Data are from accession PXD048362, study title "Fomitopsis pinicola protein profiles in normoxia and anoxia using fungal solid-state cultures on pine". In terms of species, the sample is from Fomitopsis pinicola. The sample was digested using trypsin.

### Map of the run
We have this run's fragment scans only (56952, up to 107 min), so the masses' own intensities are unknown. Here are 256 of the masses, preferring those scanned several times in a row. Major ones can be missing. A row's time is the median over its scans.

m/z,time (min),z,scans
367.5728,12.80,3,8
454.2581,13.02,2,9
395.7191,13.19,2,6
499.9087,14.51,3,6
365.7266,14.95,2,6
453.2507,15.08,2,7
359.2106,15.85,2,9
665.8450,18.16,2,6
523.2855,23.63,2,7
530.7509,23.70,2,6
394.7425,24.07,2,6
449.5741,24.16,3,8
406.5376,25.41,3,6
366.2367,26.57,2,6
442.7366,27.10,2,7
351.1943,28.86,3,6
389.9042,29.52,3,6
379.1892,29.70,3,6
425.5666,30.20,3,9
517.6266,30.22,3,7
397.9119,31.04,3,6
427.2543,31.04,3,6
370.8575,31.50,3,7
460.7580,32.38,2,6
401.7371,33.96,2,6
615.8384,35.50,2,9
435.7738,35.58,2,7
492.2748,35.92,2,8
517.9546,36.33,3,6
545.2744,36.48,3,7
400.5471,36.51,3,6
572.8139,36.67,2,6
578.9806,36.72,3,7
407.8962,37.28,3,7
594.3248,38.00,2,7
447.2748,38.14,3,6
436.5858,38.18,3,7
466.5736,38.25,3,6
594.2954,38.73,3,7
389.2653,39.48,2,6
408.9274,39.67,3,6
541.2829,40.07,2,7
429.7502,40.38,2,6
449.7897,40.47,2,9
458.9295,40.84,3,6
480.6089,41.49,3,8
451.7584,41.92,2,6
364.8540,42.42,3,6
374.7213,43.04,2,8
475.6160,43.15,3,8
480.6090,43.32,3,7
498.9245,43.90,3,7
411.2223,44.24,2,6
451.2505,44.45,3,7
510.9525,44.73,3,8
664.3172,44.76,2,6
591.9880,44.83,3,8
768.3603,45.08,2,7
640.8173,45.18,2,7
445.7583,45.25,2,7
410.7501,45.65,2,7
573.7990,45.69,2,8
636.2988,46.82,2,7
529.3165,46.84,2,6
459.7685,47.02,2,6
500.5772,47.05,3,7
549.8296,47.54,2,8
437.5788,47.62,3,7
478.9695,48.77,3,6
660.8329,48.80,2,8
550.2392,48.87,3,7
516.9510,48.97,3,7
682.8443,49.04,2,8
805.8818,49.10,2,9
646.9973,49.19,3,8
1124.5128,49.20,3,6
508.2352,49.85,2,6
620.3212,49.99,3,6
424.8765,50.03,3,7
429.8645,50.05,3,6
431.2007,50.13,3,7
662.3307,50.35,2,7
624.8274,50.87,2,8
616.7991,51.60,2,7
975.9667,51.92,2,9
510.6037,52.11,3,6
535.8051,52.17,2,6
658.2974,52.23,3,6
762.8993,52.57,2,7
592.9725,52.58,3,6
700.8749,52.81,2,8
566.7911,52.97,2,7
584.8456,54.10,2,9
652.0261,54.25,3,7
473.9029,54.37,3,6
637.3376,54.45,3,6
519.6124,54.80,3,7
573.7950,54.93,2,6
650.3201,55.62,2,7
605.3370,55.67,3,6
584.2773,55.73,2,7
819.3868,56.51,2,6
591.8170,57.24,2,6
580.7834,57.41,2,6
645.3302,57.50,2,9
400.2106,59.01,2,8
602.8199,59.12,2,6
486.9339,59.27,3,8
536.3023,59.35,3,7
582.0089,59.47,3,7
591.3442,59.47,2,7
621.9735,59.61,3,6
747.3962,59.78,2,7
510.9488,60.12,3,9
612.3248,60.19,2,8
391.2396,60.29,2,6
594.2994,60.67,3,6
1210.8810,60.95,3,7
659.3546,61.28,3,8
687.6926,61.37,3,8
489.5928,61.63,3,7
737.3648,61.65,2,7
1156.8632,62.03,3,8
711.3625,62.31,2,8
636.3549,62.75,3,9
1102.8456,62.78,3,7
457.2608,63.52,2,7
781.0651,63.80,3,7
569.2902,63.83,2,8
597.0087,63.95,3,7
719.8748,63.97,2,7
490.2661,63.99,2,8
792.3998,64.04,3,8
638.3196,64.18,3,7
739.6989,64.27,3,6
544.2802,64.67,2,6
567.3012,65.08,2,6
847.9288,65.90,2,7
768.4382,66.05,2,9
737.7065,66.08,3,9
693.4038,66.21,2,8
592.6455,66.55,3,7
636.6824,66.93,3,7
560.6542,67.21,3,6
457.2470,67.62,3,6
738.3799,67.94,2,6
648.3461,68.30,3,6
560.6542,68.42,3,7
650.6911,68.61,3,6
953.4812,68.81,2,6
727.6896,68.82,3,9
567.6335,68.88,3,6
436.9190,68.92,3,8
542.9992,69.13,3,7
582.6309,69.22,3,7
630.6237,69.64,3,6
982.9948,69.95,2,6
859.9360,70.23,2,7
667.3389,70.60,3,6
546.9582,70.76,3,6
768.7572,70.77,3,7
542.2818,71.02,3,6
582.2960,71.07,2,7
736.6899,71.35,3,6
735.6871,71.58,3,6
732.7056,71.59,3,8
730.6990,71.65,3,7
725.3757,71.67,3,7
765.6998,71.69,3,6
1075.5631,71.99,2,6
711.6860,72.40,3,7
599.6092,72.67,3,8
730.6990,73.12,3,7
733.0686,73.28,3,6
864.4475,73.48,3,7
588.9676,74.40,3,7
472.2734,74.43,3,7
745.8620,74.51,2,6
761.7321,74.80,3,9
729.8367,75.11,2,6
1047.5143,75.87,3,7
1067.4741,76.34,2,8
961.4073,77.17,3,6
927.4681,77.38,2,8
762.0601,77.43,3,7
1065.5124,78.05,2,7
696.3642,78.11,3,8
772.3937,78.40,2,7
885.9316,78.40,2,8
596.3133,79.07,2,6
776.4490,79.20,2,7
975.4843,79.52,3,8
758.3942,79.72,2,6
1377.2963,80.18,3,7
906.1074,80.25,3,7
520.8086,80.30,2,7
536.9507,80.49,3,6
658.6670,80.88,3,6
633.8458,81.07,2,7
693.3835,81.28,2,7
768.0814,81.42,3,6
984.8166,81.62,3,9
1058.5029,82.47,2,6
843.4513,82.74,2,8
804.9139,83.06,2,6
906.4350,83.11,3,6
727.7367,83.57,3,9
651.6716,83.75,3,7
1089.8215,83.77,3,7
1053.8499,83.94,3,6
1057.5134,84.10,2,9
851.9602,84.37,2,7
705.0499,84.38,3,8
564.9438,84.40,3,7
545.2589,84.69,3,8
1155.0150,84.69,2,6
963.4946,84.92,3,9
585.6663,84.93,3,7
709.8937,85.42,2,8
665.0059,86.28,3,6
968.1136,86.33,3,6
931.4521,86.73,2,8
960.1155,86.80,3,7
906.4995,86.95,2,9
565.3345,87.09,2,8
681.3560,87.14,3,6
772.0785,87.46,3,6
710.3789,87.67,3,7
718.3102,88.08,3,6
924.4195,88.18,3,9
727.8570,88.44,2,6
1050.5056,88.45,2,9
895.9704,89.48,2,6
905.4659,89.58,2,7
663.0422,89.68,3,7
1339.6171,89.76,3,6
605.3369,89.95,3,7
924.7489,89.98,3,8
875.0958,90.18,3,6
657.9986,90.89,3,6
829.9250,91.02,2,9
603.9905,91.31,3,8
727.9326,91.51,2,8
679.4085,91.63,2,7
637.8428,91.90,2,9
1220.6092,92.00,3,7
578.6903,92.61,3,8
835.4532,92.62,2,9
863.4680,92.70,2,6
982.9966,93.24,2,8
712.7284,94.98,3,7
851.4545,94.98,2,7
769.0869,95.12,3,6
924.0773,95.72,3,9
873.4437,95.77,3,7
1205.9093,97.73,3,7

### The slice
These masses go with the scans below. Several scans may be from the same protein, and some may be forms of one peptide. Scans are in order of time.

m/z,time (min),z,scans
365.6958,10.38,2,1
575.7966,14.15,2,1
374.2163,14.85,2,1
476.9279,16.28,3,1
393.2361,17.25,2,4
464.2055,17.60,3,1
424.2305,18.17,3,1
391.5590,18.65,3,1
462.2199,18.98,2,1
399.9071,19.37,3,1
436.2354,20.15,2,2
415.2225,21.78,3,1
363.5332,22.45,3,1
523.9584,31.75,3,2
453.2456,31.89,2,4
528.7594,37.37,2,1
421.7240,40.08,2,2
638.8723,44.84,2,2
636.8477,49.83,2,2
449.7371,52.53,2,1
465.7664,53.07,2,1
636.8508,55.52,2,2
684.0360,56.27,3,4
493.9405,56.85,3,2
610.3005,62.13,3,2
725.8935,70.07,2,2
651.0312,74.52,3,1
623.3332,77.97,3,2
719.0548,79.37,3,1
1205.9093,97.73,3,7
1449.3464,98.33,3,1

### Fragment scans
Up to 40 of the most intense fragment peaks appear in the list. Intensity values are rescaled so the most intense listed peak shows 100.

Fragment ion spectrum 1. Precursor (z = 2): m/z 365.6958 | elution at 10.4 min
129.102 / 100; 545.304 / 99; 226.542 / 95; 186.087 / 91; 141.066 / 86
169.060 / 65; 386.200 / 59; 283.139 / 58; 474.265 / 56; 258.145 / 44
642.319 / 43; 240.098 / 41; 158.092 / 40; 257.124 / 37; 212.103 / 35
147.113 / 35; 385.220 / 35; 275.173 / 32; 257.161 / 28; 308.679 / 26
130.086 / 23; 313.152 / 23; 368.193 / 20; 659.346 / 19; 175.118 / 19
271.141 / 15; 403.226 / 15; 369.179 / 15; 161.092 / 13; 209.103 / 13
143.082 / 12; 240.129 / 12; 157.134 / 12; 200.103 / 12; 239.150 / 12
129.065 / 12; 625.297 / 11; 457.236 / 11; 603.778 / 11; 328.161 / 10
Likeliest peptide: ANAAQQK
Estimated confidence: 98%
Protein: Ribosomal protein L21e (FOMPIDRAFT_1024264, S8E7S7, Fomitopsis schrenkii)
Fragment ions:
| m/z | ion |
|---|---|
| 147.113 | y1 |
| 275.173 | y2 |
| 403.226 | y3 |
| 474.265 | y4 |
| 545.304 | y5 |
| 659.346 | y6 |
| 186.087 | b2 |
| 257.124 | b3 |
| 328.161 | b4 |
| 129.102 | y1-18 |
| 130.086 | y1-17 |
| 257.161 | y2-18 |
| 258.145 | y2-17 |
| 385.220 | y3-18 |
| 386.200 | y3-17 |
| 457.236 | y4-17 |
| 642.319 | y6-17 |
| 169.060 | b2-17 |
| 240.098 | b3-17 |
| 158.092 | a2 |
| 143.082 | internal-AA |
| 200.103 | internal-AQ |
| 271.141 | internal-AAQ |

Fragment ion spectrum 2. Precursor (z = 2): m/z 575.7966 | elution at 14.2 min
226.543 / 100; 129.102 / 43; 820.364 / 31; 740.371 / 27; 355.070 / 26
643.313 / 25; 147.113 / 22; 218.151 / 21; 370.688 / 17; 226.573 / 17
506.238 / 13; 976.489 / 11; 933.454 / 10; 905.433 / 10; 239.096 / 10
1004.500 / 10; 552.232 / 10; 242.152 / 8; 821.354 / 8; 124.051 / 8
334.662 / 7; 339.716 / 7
Likeliest peptide: no peptide assigned

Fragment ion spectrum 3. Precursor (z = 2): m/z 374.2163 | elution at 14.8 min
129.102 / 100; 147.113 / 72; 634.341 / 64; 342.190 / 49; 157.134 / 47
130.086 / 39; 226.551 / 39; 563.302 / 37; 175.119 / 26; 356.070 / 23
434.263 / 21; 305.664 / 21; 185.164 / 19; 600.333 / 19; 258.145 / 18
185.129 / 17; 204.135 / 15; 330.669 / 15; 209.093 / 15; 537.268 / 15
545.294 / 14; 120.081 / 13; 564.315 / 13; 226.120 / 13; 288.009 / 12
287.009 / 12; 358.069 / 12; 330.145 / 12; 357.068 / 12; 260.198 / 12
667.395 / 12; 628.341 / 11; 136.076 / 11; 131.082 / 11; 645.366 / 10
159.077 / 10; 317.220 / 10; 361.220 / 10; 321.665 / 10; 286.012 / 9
Likeliest peptide: LAESSIK
Estimated confidence: 90%
Protein: Mitochondrial carrier (FOMPIDRAFT_1022082, S8EKP4, Fomitopsis schrenkii)
Fragment ions:
| m/z | ion |
|---|---|
| 147.113 | y1 |
| 260.198 | y2 |
| 434.263 | y4 |
| 563.302 | y5 |
| 634.341 | y6 |
| 185.129 | b2 |
| 129.102 | y1-18 |
| 130.086 | y1-17 |
| 545.294 | y5-18 |
| 157.134 | a2 |

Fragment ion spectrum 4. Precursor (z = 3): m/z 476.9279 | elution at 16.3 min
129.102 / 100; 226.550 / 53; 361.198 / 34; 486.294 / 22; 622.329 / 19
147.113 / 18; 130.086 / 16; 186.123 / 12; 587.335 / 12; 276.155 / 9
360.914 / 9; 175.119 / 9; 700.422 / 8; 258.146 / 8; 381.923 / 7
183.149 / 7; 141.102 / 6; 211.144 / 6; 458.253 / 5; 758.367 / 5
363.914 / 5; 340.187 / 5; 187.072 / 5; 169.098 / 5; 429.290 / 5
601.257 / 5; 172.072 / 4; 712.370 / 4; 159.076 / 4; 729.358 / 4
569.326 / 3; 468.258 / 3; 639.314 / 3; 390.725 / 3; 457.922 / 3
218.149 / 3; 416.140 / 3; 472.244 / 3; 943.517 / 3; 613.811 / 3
Likeliest peptide: GKGENDKLTPLEK
Estimated confidence: 99%
Protein: Mitochondrial carrier (FOMPIDRAFT_1022082, S8EKP4, Fomitopsis schrenkii)
Fragment ions:
| m/z | ion |
|---|---|
| 147.113 | y1 |
| 276.155 | y2 |
| 486.294 | y4 |
| 587.335 | y5 |
| 700.422 | y6 |
| 622.329 | y11^2 |
| 457.922 | y12^3 |
| 186.123 | b2 |
| 601.257 | b6 |
| 729.358 | b7 |
| 472.244 | b9^2 |
| 129.102 | y1-18 |
| 130.086 | y1-17 |
| 258.146 | y2-18 |
| 569.326 | y5-18 |
| 613.811 | y11-17^2 |
| 169.098 | b2-17 |
| 340.187 | internal-PLE |
| 416.140 | internal-GEND |
| 458.253 | y12^3 isotope |

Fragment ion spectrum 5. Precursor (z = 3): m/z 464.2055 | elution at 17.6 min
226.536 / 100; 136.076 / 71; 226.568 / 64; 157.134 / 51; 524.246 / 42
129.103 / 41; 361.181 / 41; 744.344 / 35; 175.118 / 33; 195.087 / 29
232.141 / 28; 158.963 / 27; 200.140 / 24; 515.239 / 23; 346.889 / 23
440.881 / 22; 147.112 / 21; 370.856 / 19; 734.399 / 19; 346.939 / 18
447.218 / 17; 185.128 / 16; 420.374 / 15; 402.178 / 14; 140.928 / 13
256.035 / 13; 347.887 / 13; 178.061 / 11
Likeliest peptide: TYHYGGSTYEGR
Estimated confidence: 90%
Protein: 2-isopropylmalate synthase (FOMPIDRAFT_1025911, S8F006, Fomitopsis schrenkii)
Fragment ions:
| m/z | ion |
|---|---|
| 175.118 | y1 |
| 232.141 | y2 |
| 361.181 | y3 |
| 524.246 | y4 |
| 402.178 | b3 |
| 136.076 | imm. Y |

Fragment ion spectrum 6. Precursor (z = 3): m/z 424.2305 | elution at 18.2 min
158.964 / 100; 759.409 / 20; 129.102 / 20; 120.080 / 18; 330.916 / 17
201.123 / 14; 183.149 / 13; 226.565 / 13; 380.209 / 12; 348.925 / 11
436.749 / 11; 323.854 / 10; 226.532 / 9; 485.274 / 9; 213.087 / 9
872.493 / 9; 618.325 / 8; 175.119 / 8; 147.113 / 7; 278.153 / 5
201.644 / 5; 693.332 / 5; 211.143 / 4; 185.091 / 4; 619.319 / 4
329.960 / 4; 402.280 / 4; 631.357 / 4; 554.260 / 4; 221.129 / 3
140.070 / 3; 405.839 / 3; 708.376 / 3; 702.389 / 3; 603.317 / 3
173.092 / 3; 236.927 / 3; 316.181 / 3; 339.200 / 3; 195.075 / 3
Likeliest peptide: ETAPLGANDVKR
Estimated confidence: 99%
Protein: Polyketide synthase-like phosphopantetheine-binding domain-containing protein (FOMPIDRAFT_1026200, S8DLR4, Fomitopsis schrenkii)
Fragment ions:
| m/z | ion |
|---|---|
| 175.119 | y1 |
| 402.280 | y3 |
| 201.644 | y3^2 |
| 631.357 | y5 |
| 316.181 | y5^2 |
| 702.389 | y6 |
| 759.409 | y7 |
| 380.209 | y7^2 |
| 872.493 | y8 |
| 436.749 | y8^2 |
| 485.274 | y9^2 |
| 323.854 | y9^3 |
| 213.087 | b2-18 |
| 339.200 | internal-APLG |

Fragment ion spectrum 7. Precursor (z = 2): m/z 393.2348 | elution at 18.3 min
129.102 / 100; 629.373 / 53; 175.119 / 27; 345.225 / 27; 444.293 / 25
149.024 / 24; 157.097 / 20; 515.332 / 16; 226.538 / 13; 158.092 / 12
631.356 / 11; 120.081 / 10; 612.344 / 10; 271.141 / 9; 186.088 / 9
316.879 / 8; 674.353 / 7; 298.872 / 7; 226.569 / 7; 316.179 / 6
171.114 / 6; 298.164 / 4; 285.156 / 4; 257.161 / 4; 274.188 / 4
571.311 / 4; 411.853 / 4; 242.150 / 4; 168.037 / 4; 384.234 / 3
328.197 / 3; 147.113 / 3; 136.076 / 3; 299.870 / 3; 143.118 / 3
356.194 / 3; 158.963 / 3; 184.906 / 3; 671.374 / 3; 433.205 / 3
Likeliest peptide: GVNAVAVR
Estimated confidence: 99%
Protein: Mitochondrial carrier (FOMPIDRAFT_1022082, S8EKP4, Fomitopsis schrenkii)
Fragment ions:
| m/z | ion |
|---|---|
| 175.119 | y1 |
| 274.188 | y2 |
| 345.225 | y3 |
| 444.293 | y4 |
| 515.332 | y5 |
| 629.373 | y6 |
| 157.097 | b2 |
| 271.141 | b3 |
| 158.092 | y1-17 |
| 257.161 | y2-17 |
| 328.197 | y3-17 |
| 612.344 | y6-17 |
| 129.102 | a2 |
| 384.234 | parent-18^2 |
| 143.118 | internal-AV-28 |
| 171.114 | internal-AV |
| 186.088 | internal-NA |
| 242.150 | internal-AVA |
| 285.156 | internal-VNA |
| 356.194 | internal-NAVA |

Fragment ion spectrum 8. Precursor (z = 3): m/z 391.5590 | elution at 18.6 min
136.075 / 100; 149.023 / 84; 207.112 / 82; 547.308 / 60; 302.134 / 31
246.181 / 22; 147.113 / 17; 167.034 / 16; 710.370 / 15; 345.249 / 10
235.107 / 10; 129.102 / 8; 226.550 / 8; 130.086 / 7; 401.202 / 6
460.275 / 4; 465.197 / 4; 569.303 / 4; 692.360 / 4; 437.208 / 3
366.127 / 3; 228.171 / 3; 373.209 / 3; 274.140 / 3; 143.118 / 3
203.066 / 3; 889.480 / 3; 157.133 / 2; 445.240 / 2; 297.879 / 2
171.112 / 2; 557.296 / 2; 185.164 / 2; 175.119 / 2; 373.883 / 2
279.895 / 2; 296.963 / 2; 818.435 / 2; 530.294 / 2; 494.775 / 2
Likeliest peptide: LAVASEKGEIR
Estimated confidence: 90%
Protein: VID27 cytoplasmic protein (FOMPIDRAFT_1028616, S8FRB9, Fomitopsis schrenkii)
Fragment ions:
| m/z | ion |
|---|---|
| 175.119 | y1 |
| 818.435 | y7 |
| 889.480 | y8 |
| 445.240 | y8^2 |
| 494.775 | y9^2 |
| 530.294 | y10^2 |
| 157.133 | a2 |
Another precursor seems to contribute: AYSDVVK/2 at m/z 391.21, with y1 147.113, b2 235.107, y2 246.181, y3 345.249, y4 460.275, y5 547.308, y6 710.370

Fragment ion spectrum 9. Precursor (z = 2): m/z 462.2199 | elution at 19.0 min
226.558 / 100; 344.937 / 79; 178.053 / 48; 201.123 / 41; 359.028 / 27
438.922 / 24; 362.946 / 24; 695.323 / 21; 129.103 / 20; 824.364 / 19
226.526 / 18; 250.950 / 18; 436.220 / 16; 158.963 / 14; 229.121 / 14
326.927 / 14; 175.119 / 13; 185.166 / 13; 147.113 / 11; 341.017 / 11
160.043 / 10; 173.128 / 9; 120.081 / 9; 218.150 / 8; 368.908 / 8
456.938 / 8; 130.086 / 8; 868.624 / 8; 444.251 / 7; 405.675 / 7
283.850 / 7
Likeliest peptide: VEMQSMAK
Estimated confidence: 99%
Protein: Mitochondrial carrier (FOMPIDRAFT_1022082, S8EKP4, Fomitopsis schrenkii)
Fragment ions:
| m/z | ion |
|---|---|
| 147.113 | y1 |
| 218.150 | y2 |
| 436.220 | y4 |
| 695.323 | y6 |
| 824.364 | y7 |
| 229.121 | b2 |
| 129.103 | y1-18 |
| 130.086 | y1-17 |
| 201.123 | a2 |

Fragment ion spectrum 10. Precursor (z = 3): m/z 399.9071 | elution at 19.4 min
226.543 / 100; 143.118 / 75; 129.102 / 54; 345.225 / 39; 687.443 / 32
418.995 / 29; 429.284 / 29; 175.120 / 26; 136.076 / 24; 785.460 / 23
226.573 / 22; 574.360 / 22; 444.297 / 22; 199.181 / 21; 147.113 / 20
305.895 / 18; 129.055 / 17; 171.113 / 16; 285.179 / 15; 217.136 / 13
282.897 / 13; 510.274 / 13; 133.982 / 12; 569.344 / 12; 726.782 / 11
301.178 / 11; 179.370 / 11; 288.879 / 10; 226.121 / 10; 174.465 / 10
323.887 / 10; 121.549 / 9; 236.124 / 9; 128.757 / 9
Relative to scan 7, the neutral mass is about 412.24 Da heavier. The peaks in common include that scan's y1, y3 and y4. Moved by the same mass: that scan's b2 to 569.344 (b6 here).
Likeliest peptide: GINKGVNAVAVR
Estimated confidence: 99%
Protein: Mitochondrial carrier (FOMPIDRAFT_1022082, S8EKP4, Fomitopsis schrenkii)
Fragment ions:
| m/z | ion |
|---|---|
| 175.120 | y1 |
| 345.225 | y3 |
| 444.297 | y4 |
| 785.460 | y8 |
| 171.113 | b2 |
| 569.344 | b6 |
| 285.179 | b6^2 |
| 143.118 | a2 |

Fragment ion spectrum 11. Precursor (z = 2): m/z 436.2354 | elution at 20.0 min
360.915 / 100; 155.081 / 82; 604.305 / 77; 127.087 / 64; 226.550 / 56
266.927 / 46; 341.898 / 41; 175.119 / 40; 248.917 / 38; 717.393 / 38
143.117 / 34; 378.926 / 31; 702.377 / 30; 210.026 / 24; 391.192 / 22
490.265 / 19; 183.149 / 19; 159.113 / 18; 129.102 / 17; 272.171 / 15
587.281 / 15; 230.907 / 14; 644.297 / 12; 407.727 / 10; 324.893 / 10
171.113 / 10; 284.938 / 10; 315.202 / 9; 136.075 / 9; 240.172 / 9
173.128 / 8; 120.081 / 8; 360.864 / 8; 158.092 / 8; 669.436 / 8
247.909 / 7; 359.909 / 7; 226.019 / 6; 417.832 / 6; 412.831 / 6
Likeliest peptide: GPINVSER
Estimated confidence: 99%
Protein: ATP synthase subunit alpha (FOMPIDRAFT_159392, S8DM23, Fomitopsis schrenkii)
Fragment ions:
| m/z | ion |
|---|---|
| 175.119 | y1 |
| 391.192 | y3 |
| 490.265 | y4 |
| 604.305 | y5 |
| 717.393 | y6 |
| 407.727 | y7^2 |
| 155.081 | b2 |
| 158.092 | y1-17 |
| 587.281 | y5-17 |
| 127.087 | a2 |
| 240.172 | a3 |

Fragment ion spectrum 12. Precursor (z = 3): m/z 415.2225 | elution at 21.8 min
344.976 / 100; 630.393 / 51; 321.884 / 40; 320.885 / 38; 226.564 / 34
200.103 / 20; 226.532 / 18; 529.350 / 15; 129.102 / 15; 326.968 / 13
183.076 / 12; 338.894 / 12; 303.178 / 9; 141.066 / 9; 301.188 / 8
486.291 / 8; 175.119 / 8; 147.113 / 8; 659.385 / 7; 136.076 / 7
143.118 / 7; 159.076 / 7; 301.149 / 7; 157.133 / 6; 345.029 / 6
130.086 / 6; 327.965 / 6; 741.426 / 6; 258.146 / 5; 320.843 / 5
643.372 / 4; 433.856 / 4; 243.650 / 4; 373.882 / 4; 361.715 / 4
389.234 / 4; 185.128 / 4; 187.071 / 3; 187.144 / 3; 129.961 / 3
Likeliest peptide: GENDKLTPLEK
Estimated confidence: 90%
Protein: Mitochondrial carrier (FOMPIDRAFT_1022082, S8EKP4, Fomitopsis schrenkii)
Fragment ions:
| m/z | ion |
|---|---|
| 147.113 | y1 |
| 486.291 | y4 |
| 243.650 | y4^2 |
| 187.071 | b2 |
| 129.102 | y1-18 |
| 130.086 | y1-17 |
| 258.146 | y2-18 |
| 159.076 | a2 |

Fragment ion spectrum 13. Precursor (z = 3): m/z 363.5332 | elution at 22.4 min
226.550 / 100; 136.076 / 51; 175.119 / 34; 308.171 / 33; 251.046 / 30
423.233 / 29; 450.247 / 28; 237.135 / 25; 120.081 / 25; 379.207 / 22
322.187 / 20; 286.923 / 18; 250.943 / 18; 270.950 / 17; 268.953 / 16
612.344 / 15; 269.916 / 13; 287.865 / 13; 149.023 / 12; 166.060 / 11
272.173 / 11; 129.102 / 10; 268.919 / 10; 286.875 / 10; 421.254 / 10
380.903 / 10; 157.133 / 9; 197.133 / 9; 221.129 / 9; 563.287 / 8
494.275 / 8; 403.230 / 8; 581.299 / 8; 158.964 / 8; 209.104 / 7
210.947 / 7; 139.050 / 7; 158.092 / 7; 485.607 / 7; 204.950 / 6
Likeliest peptide: VHALSSATFR
Estimated confidence: 99%
Protein: Polyketide synthase-like phosphopantetheine-binding domain-containing protein (FOMPIDRAFT_1026200, S8DLR4, Fomitopsis schrenkii)
Fragment ions:
| m/z | ion |
|---|---|
| 175.119 | y1 |
| 322.187 | y2 |
| 423.233 | y3 |
| 494.275 | y4 |
| 581.299 | y5 |
| 237.135 | b2 |
| 308.171 | b3 |
| 421.254 | b4 |
| 158.092 | y1-17 |
| 563.287 | y5-18 |
| 120.081 | imm. F |

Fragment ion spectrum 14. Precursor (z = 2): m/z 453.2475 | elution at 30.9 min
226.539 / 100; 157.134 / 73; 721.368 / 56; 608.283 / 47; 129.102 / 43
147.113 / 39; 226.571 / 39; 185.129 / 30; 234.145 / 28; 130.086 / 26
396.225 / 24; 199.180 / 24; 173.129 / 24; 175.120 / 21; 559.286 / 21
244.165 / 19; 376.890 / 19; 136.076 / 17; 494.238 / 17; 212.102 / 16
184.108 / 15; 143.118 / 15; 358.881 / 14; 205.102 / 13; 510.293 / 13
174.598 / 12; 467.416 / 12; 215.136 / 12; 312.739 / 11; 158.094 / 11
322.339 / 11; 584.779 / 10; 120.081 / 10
Likeliest peptide: ALLNTMSR
Estimated confidence: 80%
Protein: 2-isopropylmalate synthase (FOMPIDRAFT_1025911, S8F006, Fomitopsis schrenkii), if the peptide is right
Fragment ions:
| m/z | ion |
|---|---|
| 175.120 | y1 |
| 494.238 | y4 |
| 608.283 | y5 |
| 721.368 | y6 |
| 185.129 | b2 |
| 158.094 | y1-17 |
| 157.134 | a2 |

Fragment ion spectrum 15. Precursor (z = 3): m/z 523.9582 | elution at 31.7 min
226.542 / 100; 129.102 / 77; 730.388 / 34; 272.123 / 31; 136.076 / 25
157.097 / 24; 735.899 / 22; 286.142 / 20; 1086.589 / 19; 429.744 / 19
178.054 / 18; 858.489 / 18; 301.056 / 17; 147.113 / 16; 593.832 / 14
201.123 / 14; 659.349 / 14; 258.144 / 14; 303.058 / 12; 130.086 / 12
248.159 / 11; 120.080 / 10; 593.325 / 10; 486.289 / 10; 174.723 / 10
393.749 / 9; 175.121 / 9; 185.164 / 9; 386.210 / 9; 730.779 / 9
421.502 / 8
Likeliest peptide: VGDIVDIKANAAQQK
Estimated confidence: 99%
Protein: Ribosomal protein L21e (FOMPIDRAFT_1024264, S8E7S7, Fomitopsis schrenkii)
Fragment ions:
| m/z | ion |
|---|---|
| 147.113 | y1 |
| 659.349 | y6 |
| 730.388 | y7 |
| 858.489 | y8 |
| 429.744 | y8^2 |
| 486.289 | y9^2 |
| 1086.589 | y10 |
| 593.325 | y11^2 |
| 735.899 | y14^2 |
| 157.097 | b2 |
| 272.123 | b3 |
| 130.086 | y1-17 |
| 258.144 | y2-17 |
| 386.210 | y3-17 |
| 129.102 | a2 |
| 286.142 | internal-GDI |
| 593.832 | y11^2 isotope |

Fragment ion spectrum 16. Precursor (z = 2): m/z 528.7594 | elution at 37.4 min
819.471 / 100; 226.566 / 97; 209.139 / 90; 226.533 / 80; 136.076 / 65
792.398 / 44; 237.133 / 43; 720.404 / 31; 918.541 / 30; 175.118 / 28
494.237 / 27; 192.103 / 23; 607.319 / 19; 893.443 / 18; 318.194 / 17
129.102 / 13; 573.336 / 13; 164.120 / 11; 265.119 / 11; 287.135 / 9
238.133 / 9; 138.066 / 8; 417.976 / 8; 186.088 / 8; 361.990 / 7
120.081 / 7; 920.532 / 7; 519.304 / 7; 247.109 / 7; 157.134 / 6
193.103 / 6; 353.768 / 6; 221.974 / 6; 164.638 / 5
Likeliest peptide: YTGQLGFDR
Estimated confidence: 99%
Protein: VID27 cytoplasmic protein (FOMPIDRAFT_1028616, S8FRB9, Fomitopsis schrenkii)
Fragment ions:
| m/z | ion |
|---|---|
| 175.118 | y1 |
| 494.237 | y4 |
| 607.319 | y5 |
| 792.398 | y7 |
| 893.443 | y8 |
| 265.119 | b2 |
| 247.109 | b2-18 |
| 287.135 | internal-TGQ |
| 120.081 | imm. F |
| 136.076 | imm. Y |
Another precursor seems to contribute: HVVFGEVIR/2 at m/z 528.30, with b2 237.133, y5 573.336, y6 720.404, y7 819.471, y8 918.541

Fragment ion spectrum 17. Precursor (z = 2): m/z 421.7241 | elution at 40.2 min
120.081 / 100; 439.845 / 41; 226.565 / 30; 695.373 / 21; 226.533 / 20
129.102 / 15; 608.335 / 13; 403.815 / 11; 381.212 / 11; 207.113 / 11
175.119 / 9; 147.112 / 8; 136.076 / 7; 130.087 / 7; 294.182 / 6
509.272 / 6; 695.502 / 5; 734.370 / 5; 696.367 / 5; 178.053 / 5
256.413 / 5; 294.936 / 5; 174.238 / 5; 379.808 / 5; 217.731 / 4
Likeliest peptide: FSVQSFK
Estimated confidence: 98%
Protein: 2-isopropylmalate synthase (FOMPIDRAFT_1025911, S8F006, Fomitopsis schrenkii)
Fragment ions:
| m/z | ion |
|---|---|
| 147.112 | y1 |
| 294.182 | y2 |
| 381.212 | y3 |
| 509.272 | y4 |
| 608.335 | y5 |
| 695.373 | y6 |
| 129.102 | y1-18 |
| 130.087 | y1-17 |
| 207.113 | a2 |
| 120.081 | imm. F |

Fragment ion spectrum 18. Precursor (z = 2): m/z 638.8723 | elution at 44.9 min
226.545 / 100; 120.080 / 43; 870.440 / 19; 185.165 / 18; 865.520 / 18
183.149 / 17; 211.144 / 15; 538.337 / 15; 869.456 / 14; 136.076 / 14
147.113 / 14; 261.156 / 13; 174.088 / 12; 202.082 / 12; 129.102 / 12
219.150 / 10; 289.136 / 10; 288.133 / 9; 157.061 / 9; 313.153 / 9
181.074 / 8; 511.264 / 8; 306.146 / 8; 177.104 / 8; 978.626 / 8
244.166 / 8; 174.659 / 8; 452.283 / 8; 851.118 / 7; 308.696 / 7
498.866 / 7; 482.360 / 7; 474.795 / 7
Likeliest peptide: NSPLAVAHLINK
Estimated confidence: 90%
Protein: Polyketide synthase-like phosphopantetheine-binding domain-containing protein (FOMPIDRAFT_1026200, S8DLR4, Fomitopsis schrenkii)
Fragment ions:
| m/z | ion |
|---|---|
| 147.113 | y1 |
| 261.156 | y2 |
| 865.520 | y8 |
| 978.626 | y9 |
| 538.337 | y10^2 |
| 202.082 | b2 |
| 129.102 | y1-18 |
| 174.088 | a2 |

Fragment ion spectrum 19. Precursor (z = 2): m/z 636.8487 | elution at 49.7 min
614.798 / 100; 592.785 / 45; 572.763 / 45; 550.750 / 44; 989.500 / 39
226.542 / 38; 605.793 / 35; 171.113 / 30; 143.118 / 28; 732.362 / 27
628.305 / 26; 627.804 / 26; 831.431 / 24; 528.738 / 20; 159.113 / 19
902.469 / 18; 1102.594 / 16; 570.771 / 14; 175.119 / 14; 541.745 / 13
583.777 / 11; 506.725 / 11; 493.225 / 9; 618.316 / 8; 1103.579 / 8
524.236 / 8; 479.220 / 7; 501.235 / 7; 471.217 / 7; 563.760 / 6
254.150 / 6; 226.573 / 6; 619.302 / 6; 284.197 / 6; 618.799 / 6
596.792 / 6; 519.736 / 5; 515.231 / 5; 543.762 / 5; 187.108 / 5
Likeliest peptide: AVLSAVNSAIGDR
Estimated confidence: 99%
Protein: 2-isopropylmalate synthase (FOMPIDRAFT_1025911, S8F006, Fomitopsis schrenkii)
Fragment ions:
| m/z | ion |
|---|---|
| 175.119 | y1 |
| 618.316 | y6 |
| 732.362 | y7 |
| 831.431 | y8 |
| 902.469 | y9 |
| 989.500 | y10 |
| 1102.594 | y11 |
| 171.113 | b2 |
| 284.197 | b3 |
| 143.118 | a2 |

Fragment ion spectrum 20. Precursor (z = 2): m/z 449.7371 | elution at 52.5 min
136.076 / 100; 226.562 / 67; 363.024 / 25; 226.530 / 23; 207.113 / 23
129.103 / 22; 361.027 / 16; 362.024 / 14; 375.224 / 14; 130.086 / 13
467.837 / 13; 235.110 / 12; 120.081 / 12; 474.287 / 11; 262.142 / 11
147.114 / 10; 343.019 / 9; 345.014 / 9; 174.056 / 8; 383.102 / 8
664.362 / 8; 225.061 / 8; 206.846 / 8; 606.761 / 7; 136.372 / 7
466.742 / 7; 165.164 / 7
Likeliest peptide: none found

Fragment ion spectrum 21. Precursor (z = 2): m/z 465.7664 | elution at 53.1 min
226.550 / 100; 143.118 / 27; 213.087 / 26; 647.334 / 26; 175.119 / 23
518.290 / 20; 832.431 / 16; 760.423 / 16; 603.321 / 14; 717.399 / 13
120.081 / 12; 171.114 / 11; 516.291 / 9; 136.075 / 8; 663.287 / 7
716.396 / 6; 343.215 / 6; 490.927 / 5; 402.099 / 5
Likeliest peptide: GLLETIER
Estimated confidence: 99%
Protein: Orotidine 5'-phosphate decarboxylase (FOMPIDRAFT_1115206, S8FR75, Fomitopsis schrenkii)
Fragment ions:
| m/z | ion |
|---|---|
| 175.119 | y1 |
| 518.290 | y4 |
| 647.334 | y5 |
| 760.423 | y6 |
| 171.114 | b2 |
| 143.118 | a2 |

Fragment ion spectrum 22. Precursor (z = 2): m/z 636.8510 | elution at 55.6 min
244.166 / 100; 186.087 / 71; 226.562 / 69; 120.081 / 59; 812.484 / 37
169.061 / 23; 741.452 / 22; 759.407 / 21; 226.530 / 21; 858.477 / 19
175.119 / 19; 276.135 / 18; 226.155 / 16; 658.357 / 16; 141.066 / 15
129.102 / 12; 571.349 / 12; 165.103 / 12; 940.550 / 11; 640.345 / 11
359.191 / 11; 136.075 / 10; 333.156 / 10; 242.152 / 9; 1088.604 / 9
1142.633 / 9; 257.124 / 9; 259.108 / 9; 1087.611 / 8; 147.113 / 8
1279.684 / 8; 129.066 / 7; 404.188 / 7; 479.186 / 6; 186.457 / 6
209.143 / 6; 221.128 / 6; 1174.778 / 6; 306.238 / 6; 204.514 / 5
Likeliest peptide: GQFQAGILVDPK
Estimated confidence: 85%
Alternative assignments: GQFQAGIIVDPK (15%)
Protein: Polyketide synthase-like phosphopantetheine-binding domain-containing protein (FOMPIDRAFT_1026200, S8DLR4, Fomitopsis schrenkii)
Fragment ions (best match):
| m/z | ion |
|---|---|
| 147.113 | y1 |
| 244.166 | y2 |
| 359.191 | y3 |
| 571.349 | y5 |
| 741.452 | y7 |
| 812.484 | y8 |
| 940.550 | y9 |
| 1087.611 | y10 |
| 186.087 | b2 |
| 333.156 | b3 |
| 129.102 | y1-18 |
| 226.155 | y2-18 |
| 169.061 | b2-17 |
| 129.066 | internal-AG |
| 257.124 | internal-QAG |
| 276.135 | internal-QF |
| 120.081 | imm. F |

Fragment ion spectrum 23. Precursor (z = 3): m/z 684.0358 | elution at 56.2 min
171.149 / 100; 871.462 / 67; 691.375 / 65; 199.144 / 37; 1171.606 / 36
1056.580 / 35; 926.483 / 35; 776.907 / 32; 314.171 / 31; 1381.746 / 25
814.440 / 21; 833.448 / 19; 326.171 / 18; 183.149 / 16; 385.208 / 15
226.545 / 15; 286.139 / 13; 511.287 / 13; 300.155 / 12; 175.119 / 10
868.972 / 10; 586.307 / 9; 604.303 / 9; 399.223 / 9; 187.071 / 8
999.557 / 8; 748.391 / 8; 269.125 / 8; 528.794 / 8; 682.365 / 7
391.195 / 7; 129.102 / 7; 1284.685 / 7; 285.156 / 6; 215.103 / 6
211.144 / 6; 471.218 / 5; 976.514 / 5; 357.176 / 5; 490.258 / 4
Relative to scan 11, this peptide measures about 1178.63 Da heavier. The peaks in common include scan 11's y1, y3, y4 and y5.
Likeliest peptide: VVDALGNPIDGKGPINVSER
Estimated confidence: 99%
Protein: ATP synthase subunit alpha (FOMPIDRAFT_159392, S8DM23, Fomitopsis schrenkii)
Fragment ions:
| m/z | ion |
|---|---|
| 175.119 | y1 |
| 391.195 | y3 |
| 490.258 | y4 |
| 604.303 | y5 |
| 814.440 | y7 |
| 871.462 | y8 |
| 999.557 | y9 |
| 1056.580 | y10 |
| 528.794 | y10^2 |
| 1171.606 | y11 |
| 586.307 | y11^2 |
| 1284.685 | y12 |
| 1381.746 | y13 |
| 691.375 | y13^2 |
| 748.391 | y14^2 |
| 776.907 | y15^2 |
| 833.448 | y16^2 |
| 868.972 | y17^2 |
| 926.483 | y18^2 |
| 199.144 | b2 |
| 314.171 | b3 |
| 385.208 | b4 |
| 682.365 | y13-18^2 |
| 976.514 | b10-18 |
| 171.149 | a2 |
| 183.149 | internal-PI-28 |
| 187.071 | internal-DA |
| 211.144 | internal-PI |
| 215.103 | internal-VD |
| 269.125 | internal-GNP |
| 285.156 | internal-LGN |
| 286.139 | internal-VDA |
| 300.155 | internal-DAL |
| 326.171 | internal-PID |
| 357.176 | internal-DALG |
| 399.223 | internal-VDAL |
| 511.287 | internal-PIDGK |

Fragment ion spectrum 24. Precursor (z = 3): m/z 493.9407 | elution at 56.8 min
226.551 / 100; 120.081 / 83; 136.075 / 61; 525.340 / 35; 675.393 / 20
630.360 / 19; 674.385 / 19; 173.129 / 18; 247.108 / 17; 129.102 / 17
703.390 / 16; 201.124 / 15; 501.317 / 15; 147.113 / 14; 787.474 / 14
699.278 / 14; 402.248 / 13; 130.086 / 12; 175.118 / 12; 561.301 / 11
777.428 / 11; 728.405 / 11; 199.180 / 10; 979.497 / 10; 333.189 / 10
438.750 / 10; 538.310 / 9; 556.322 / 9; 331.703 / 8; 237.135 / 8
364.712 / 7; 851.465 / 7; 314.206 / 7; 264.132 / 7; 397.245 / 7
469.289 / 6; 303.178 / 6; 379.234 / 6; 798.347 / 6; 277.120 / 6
Likeliest peptide: RLQASFFEVVQR
Estimated confidence: 99%
Protein: 2-isopropylmalate synthase (FOMPIDRAFT_1025911, S8F006, Fomitopsis schrenkii)
Fragment ions:
| m/z | ion |
|---|---|
| 175.118 | y1 |
| 303.178 | y2 |
| 402.248 | y3 |
| 501.317 | y4 |
| 630.360 | y5 |
| 777.428 | y6 |
| 469.289 | b4 |
| 556.322 | b5 |
| 703.390 | b6 |
| 979.497 | b8 |
| 538.310 | b5-18 |
| 675.393 | a6 |
| 120.081 | imm. F |

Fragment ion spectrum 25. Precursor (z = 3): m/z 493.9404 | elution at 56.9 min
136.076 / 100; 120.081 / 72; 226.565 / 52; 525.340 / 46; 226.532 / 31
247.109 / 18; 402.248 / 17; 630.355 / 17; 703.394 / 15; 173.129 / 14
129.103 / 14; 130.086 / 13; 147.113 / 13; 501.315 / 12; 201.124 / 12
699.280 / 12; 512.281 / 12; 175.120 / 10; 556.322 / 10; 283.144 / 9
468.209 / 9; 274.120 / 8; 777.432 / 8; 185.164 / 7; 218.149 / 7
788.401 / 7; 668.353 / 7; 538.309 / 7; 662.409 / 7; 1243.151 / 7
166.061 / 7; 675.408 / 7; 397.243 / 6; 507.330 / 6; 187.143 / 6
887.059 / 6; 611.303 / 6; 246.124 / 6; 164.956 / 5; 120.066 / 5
The same precursor as scan 24 and at about the same time. Shared peaks include that scan's b5, b6, y1, y3, y4, y5 and y6.
Likeliest peptide: RLQASFFEVVQR
Estimated confidence: 99%
Protein: 2-isopropylmalate synthase (FOMPIDRAFT_1025911, S8F006, Fomitopsis schrenkii)
Fragment ions:
| m/z | ion |
|---|---|
| 175.120 | y1 |
| 402.248 | y3 |
| 501.315 | y4 |
| 630.355 | y5 |
| 777.432 | y6 |
| 556.322 | b5 |
| 703.394 | b6 |
| 538.309 | b5-18 |
| 120.081 | imm. F |

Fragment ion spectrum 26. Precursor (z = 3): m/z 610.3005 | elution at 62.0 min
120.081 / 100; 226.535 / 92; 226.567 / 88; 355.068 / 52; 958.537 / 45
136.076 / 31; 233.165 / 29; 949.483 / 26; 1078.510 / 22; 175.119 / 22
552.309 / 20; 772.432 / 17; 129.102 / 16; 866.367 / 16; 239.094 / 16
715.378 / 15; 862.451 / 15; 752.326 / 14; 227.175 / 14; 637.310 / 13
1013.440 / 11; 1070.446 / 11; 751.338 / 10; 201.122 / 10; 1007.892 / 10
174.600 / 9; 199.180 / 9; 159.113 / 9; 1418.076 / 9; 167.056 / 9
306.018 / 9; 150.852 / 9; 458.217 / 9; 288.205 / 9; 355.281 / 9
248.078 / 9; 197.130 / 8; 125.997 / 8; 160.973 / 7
Likeliest peptide: SIGAERTFM[Oxidation]SISDKDR
Estimated confidence: 65%
Protein: DNA polymerase kappa (DAEQUDRAFT_730365, A0A165N1B0, Daedalea quercina), if the peptide is right
Fragment ions:
| m/z | ion |
|---|---|
| 175.119 | y1 |
| 201.122 | b2 |
| 458.217 | b5 |
| 715.378 | b7 |
| 862.451 | b8 |
| 1078.510 | b10-18 |
| 120.081 | imm. F |

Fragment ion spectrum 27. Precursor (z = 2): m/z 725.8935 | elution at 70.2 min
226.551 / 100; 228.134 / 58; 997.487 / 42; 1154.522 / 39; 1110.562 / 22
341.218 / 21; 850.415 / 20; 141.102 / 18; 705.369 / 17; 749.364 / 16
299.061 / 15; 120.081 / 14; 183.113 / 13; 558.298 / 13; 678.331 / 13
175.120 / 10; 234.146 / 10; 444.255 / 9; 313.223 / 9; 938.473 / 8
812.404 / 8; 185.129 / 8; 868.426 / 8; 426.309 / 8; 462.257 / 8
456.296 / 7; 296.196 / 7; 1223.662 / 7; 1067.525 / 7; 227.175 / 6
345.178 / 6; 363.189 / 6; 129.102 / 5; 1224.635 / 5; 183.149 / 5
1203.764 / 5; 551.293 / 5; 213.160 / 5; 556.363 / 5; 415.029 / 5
Likeliest peptide: GAVLLFTASEVESK
Estimated confidence: 99%
Protein: Mitochondrial carrier (FOMPIDRAFT_1022082, S8EKP4, Fomitopsis schrenkii)
Fragment ions:
| m/z | ion |
|---|---|
| 234.146 | y2 |
| 363.189 | y3 |
| 462.257 | y4 |
| 678.331 | y6 |
| 749.364 | y7 |
| 850.415 | y8 |
| 997.487 | y9 |
| 1110.562 | y10 |
| 1223.662 | y11 |
| 228.134 | b3 |
| 341.218 | b4 |
| 129.102 | y1-18 |
| 345.178 | y3-18 |
| 313.223 | a4 |
| 213.160 | internal-VL |
| 227.175 | internal-LL |
| 120.081 | imm. F |

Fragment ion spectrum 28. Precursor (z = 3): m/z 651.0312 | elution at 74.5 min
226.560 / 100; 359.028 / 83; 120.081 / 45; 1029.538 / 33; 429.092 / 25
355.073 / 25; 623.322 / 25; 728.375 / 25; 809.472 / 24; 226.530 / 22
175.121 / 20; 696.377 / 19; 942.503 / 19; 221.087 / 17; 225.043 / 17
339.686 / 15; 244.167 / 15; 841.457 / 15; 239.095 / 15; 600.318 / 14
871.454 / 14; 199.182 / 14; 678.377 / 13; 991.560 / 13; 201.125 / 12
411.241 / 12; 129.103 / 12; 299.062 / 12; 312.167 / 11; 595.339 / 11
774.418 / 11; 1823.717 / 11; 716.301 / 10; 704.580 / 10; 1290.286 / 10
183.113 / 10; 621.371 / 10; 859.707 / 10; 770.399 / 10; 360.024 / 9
Likeliest peptide: RPQNVTILSTLQYVYR
Estimated confidence: 99%
Protein: Mitochondrial carrier (FOMPIDRAFT_1022082, S8EKP4, Fomitopsis schrenkii)
Fragment ions:
| m/z | ion |
|---|---|
| 175.121 | y1 |
| 600.318 | y4 |
| 728.375 | y5 |
| 841.457 | y6 |
| 942.503 | y7 |
| 1029.538 | y8 |
| 595.339 | b5 |
| 696.377 | b6 |
| 809.472 | b7 |
| 678.377 | b6-18 |
| 339.686 | b6-18^2 |
| 991.560 | b9-18 |

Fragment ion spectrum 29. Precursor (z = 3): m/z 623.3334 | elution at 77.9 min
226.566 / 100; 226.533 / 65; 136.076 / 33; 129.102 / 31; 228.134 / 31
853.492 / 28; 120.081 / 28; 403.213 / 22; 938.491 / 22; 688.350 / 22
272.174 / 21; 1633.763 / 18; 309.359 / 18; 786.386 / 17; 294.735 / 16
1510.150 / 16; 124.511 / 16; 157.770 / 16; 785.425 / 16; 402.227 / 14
Likeliest peptide: GGIAYLVQQHLGLDMPR
Estimated confidence: 90%
Protein: 2-isopropylmalate synthase (FOMPIDRAFT_1025911, S8F006, Fomitopsis schrenkii)
Fragment ions:
| m/z | ion |
|---|---|
| 272.174 | y2 |
| 403.213 | y3 |
| 688.350 | y6 |
| 938.491 | y8 |
| 785.425 | y13^2 |
| 228.134 | b3 |
| 136.076 | imm. Y |

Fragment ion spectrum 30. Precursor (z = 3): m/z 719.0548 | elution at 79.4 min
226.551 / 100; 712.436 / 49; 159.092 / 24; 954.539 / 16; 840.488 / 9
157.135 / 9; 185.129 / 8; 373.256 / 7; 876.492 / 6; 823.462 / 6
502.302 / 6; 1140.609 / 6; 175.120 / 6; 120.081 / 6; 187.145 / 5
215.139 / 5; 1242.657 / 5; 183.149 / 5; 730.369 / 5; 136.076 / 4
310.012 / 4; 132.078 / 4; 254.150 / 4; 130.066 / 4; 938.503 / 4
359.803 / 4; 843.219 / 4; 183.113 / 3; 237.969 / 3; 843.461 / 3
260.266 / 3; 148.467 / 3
Likeliest peptide: IASSSVGGALATWNQPIEVVR
Estimated confidence: 99%
Protein: Mitochondrial carrier (FOMPIDRAFT_1022082, S8EKP4, Fomitopsis schrenkii)
Fragment ions:
| m/z | ion |
|---|---|
| 175.120 | y1 |
| 373.256 | y3 |
| 502.302 | y4 |
| 712.436 | y6 |
| 840.488 | y7 |
| 954.539 | y8 |
| 1140.609 | y9 |
| 185.129 | b2 |
| 730.369 | b9 |
| 843.461 | b10 |
| 823.462 | y7-17 |
| 254.150 | b3-18 |
| 157.135 | a2 |
| 159.092 | imm. W |

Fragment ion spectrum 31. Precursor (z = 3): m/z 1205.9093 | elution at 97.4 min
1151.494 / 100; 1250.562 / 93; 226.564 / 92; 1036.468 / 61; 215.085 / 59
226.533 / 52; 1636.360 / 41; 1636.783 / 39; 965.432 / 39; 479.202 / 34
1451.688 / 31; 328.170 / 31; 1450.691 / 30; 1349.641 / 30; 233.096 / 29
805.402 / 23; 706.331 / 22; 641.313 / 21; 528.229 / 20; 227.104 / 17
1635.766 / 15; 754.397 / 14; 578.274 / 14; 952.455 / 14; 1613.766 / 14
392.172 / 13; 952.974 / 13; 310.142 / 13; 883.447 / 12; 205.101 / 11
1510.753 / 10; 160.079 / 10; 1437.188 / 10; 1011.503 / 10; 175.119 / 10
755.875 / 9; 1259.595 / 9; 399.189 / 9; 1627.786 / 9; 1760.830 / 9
Likeliest peptide: no confident match

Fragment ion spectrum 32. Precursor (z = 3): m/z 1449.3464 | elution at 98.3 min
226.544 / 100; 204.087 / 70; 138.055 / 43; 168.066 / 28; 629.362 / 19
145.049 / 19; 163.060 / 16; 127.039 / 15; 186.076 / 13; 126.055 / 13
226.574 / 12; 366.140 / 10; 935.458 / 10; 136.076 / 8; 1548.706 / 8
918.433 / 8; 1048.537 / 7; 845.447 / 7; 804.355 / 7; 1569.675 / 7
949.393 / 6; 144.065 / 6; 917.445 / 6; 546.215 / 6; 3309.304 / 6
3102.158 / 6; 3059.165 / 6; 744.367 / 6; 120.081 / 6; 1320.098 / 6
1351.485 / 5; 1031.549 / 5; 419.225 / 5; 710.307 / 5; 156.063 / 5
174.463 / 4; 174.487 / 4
Likeliest peptide: no reliable match

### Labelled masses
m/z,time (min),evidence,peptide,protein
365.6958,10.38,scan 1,ANAAQQK,Ribosomal protein L21e (S8E7S7)
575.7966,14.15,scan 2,not assigned,-
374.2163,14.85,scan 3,LAESSIK,Mitochondrial carrier (S8EKP4)
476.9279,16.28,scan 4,GKGENDKLTPLEK,Mitochondrial carrier (S8EKP4)
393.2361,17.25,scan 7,GVNAVAVR,Mitochondrial carrier (S8EKP4)
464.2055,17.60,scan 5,TYHYGGSTYEGR,2-isopropylmalate synthase (S8F006)
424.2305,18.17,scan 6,ETAPLGANDVKR,Polyketide synthase-like phosphopantetheine-binding domain-containing protein (S8DLR4)
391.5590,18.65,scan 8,LAVASEKGEIR,VID27 cytoplasmic protein (S8FRB9)
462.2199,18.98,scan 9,VEMQSMAK,Mitochondrial carrier (S8EKP4)
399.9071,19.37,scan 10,GINKGVNAVAVR,Mitochondrial carrier (S8EKP4)
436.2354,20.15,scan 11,GPINVSER,ATP synthase subunit alpha (S8DM23)
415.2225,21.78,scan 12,GENDKLTPLEK,Mitochondrial carrier (S8EKP4)
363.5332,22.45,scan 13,VHALSSATFR,Polyketide synthase-like phosphopantetheine-binding domain-containing protein (S8DLR4)
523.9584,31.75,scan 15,VGDIVDIKANAAQQK,Ribosomal protein L21e (S8E7S7)
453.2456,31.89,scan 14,ALLNTMSR (uncertain),"2-isopropylmalate synthase (S8F006), if the peptide is right"
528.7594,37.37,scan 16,YTGQLGFDR,VID27 cytoplasmic protein (S8FRB9)
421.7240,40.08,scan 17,FSVQSFK,2-isopropylmalate synthase (S8F006)
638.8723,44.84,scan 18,NSPLAVAHLINK,Polyketide synthase-like phosphopantetheine-binding domain-containing protein (S8DLR4)
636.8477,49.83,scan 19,AVLSAVNSAIGDR,2-isopropylmalate synthase (S8F006)
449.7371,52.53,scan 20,not assigned,-
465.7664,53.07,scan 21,GLLETIER,Orotidine 5'-phosphate decarboxylase (S8FR75)
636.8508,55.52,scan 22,GQFQAGILVDPK,Polyketide synthase-like phosphopantetheine-binding domain-containing protein (S8DLR4)
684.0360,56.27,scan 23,VVDALGNPIDGKGPINVSER,ATP synthase subunit alpha (S8DM23)
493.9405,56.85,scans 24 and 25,RLQASFFEVVQR,2-isopropylmalate synthase (S8F006)
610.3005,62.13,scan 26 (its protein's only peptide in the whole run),SIGAERTFM[Oxidation]SISDKDR (uncertain),"DNA polymerase kappa (A0A165N1B0), if the peptide is right (rests on one peptide)"
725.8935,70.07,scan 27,GAVLLFTASEVESK,Mitochondrial carrier (S8EKP4)
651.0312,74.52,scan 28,RPQNVTILSTLQYVYR,Mitochondrial carrier (S8EKP4)
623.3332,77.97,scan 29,GGIAYLVQQHLGLDMPR,2-isopropylmalate synthase (S8F006)
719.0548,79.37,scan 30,IASSSVGGALATWNQPIEVVR,Mitochondrial carrier (S8EKP4)
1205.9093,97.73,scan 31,not assigned,-
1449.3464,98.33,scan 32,not assigned,-

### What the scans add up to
- Scans 1 and 15: 2 peptides of Ribosomal protein L21e (FOMPIDRAFT_1024264, S8E7S7, Fomitopsis schrenkii). These scans cover residues 36-50 of its 160 residues.
- Scans 3, 4, 7, 9, 10, 12, 27, 28 and 30: 9 peptides of Mitochondrial carrier (FOMPIDRAFT_1022082, S8EKP4, Fomitopsis schrenkii). These scans cover residues 81-94, 163-174, 188-194, 198-239 and 247-262 of its 302 residues.
- Scans 5, 17, 19, 24, 25 and 29: 5 peptides of 2-isopropylmalate synthase (FOMPIDRAFT_1025911, S8F006, Fomitopsis schrenkii). These scans cover residues 402-418, 451-462, 584-596, 631-642 and 675-681 of its 801 residues. Scan 14 may belong here too.
- Scans 6, 13, 18 and 22: 4 peptides of Polyketide synthase-like phosphopantetheine-binding domain-containing protein (FOMPIDRAFT_1026200, S8DLR4, Fomitopsis schrenkii). These scans cover residues 13-22, 126-137, 479-490 and 1058-1069 of its 1080 residues.
- Scans 8 and 16: 2 peptides of VID27 cytoplasmic protein (FOMPIDRAFT_1028616, S8FRB9, Fomitopsis schrenkii). These scans cover residues 555-565 and 617-625 of its 758 residues.
- Scans 11 and 23: 2 peptides of ATP synthase subunit alpha (FOMPIDRAFT_159392, S8DM23, Fomitopsis schrenkii). These scans cover residues 142-161 of its 544 residues.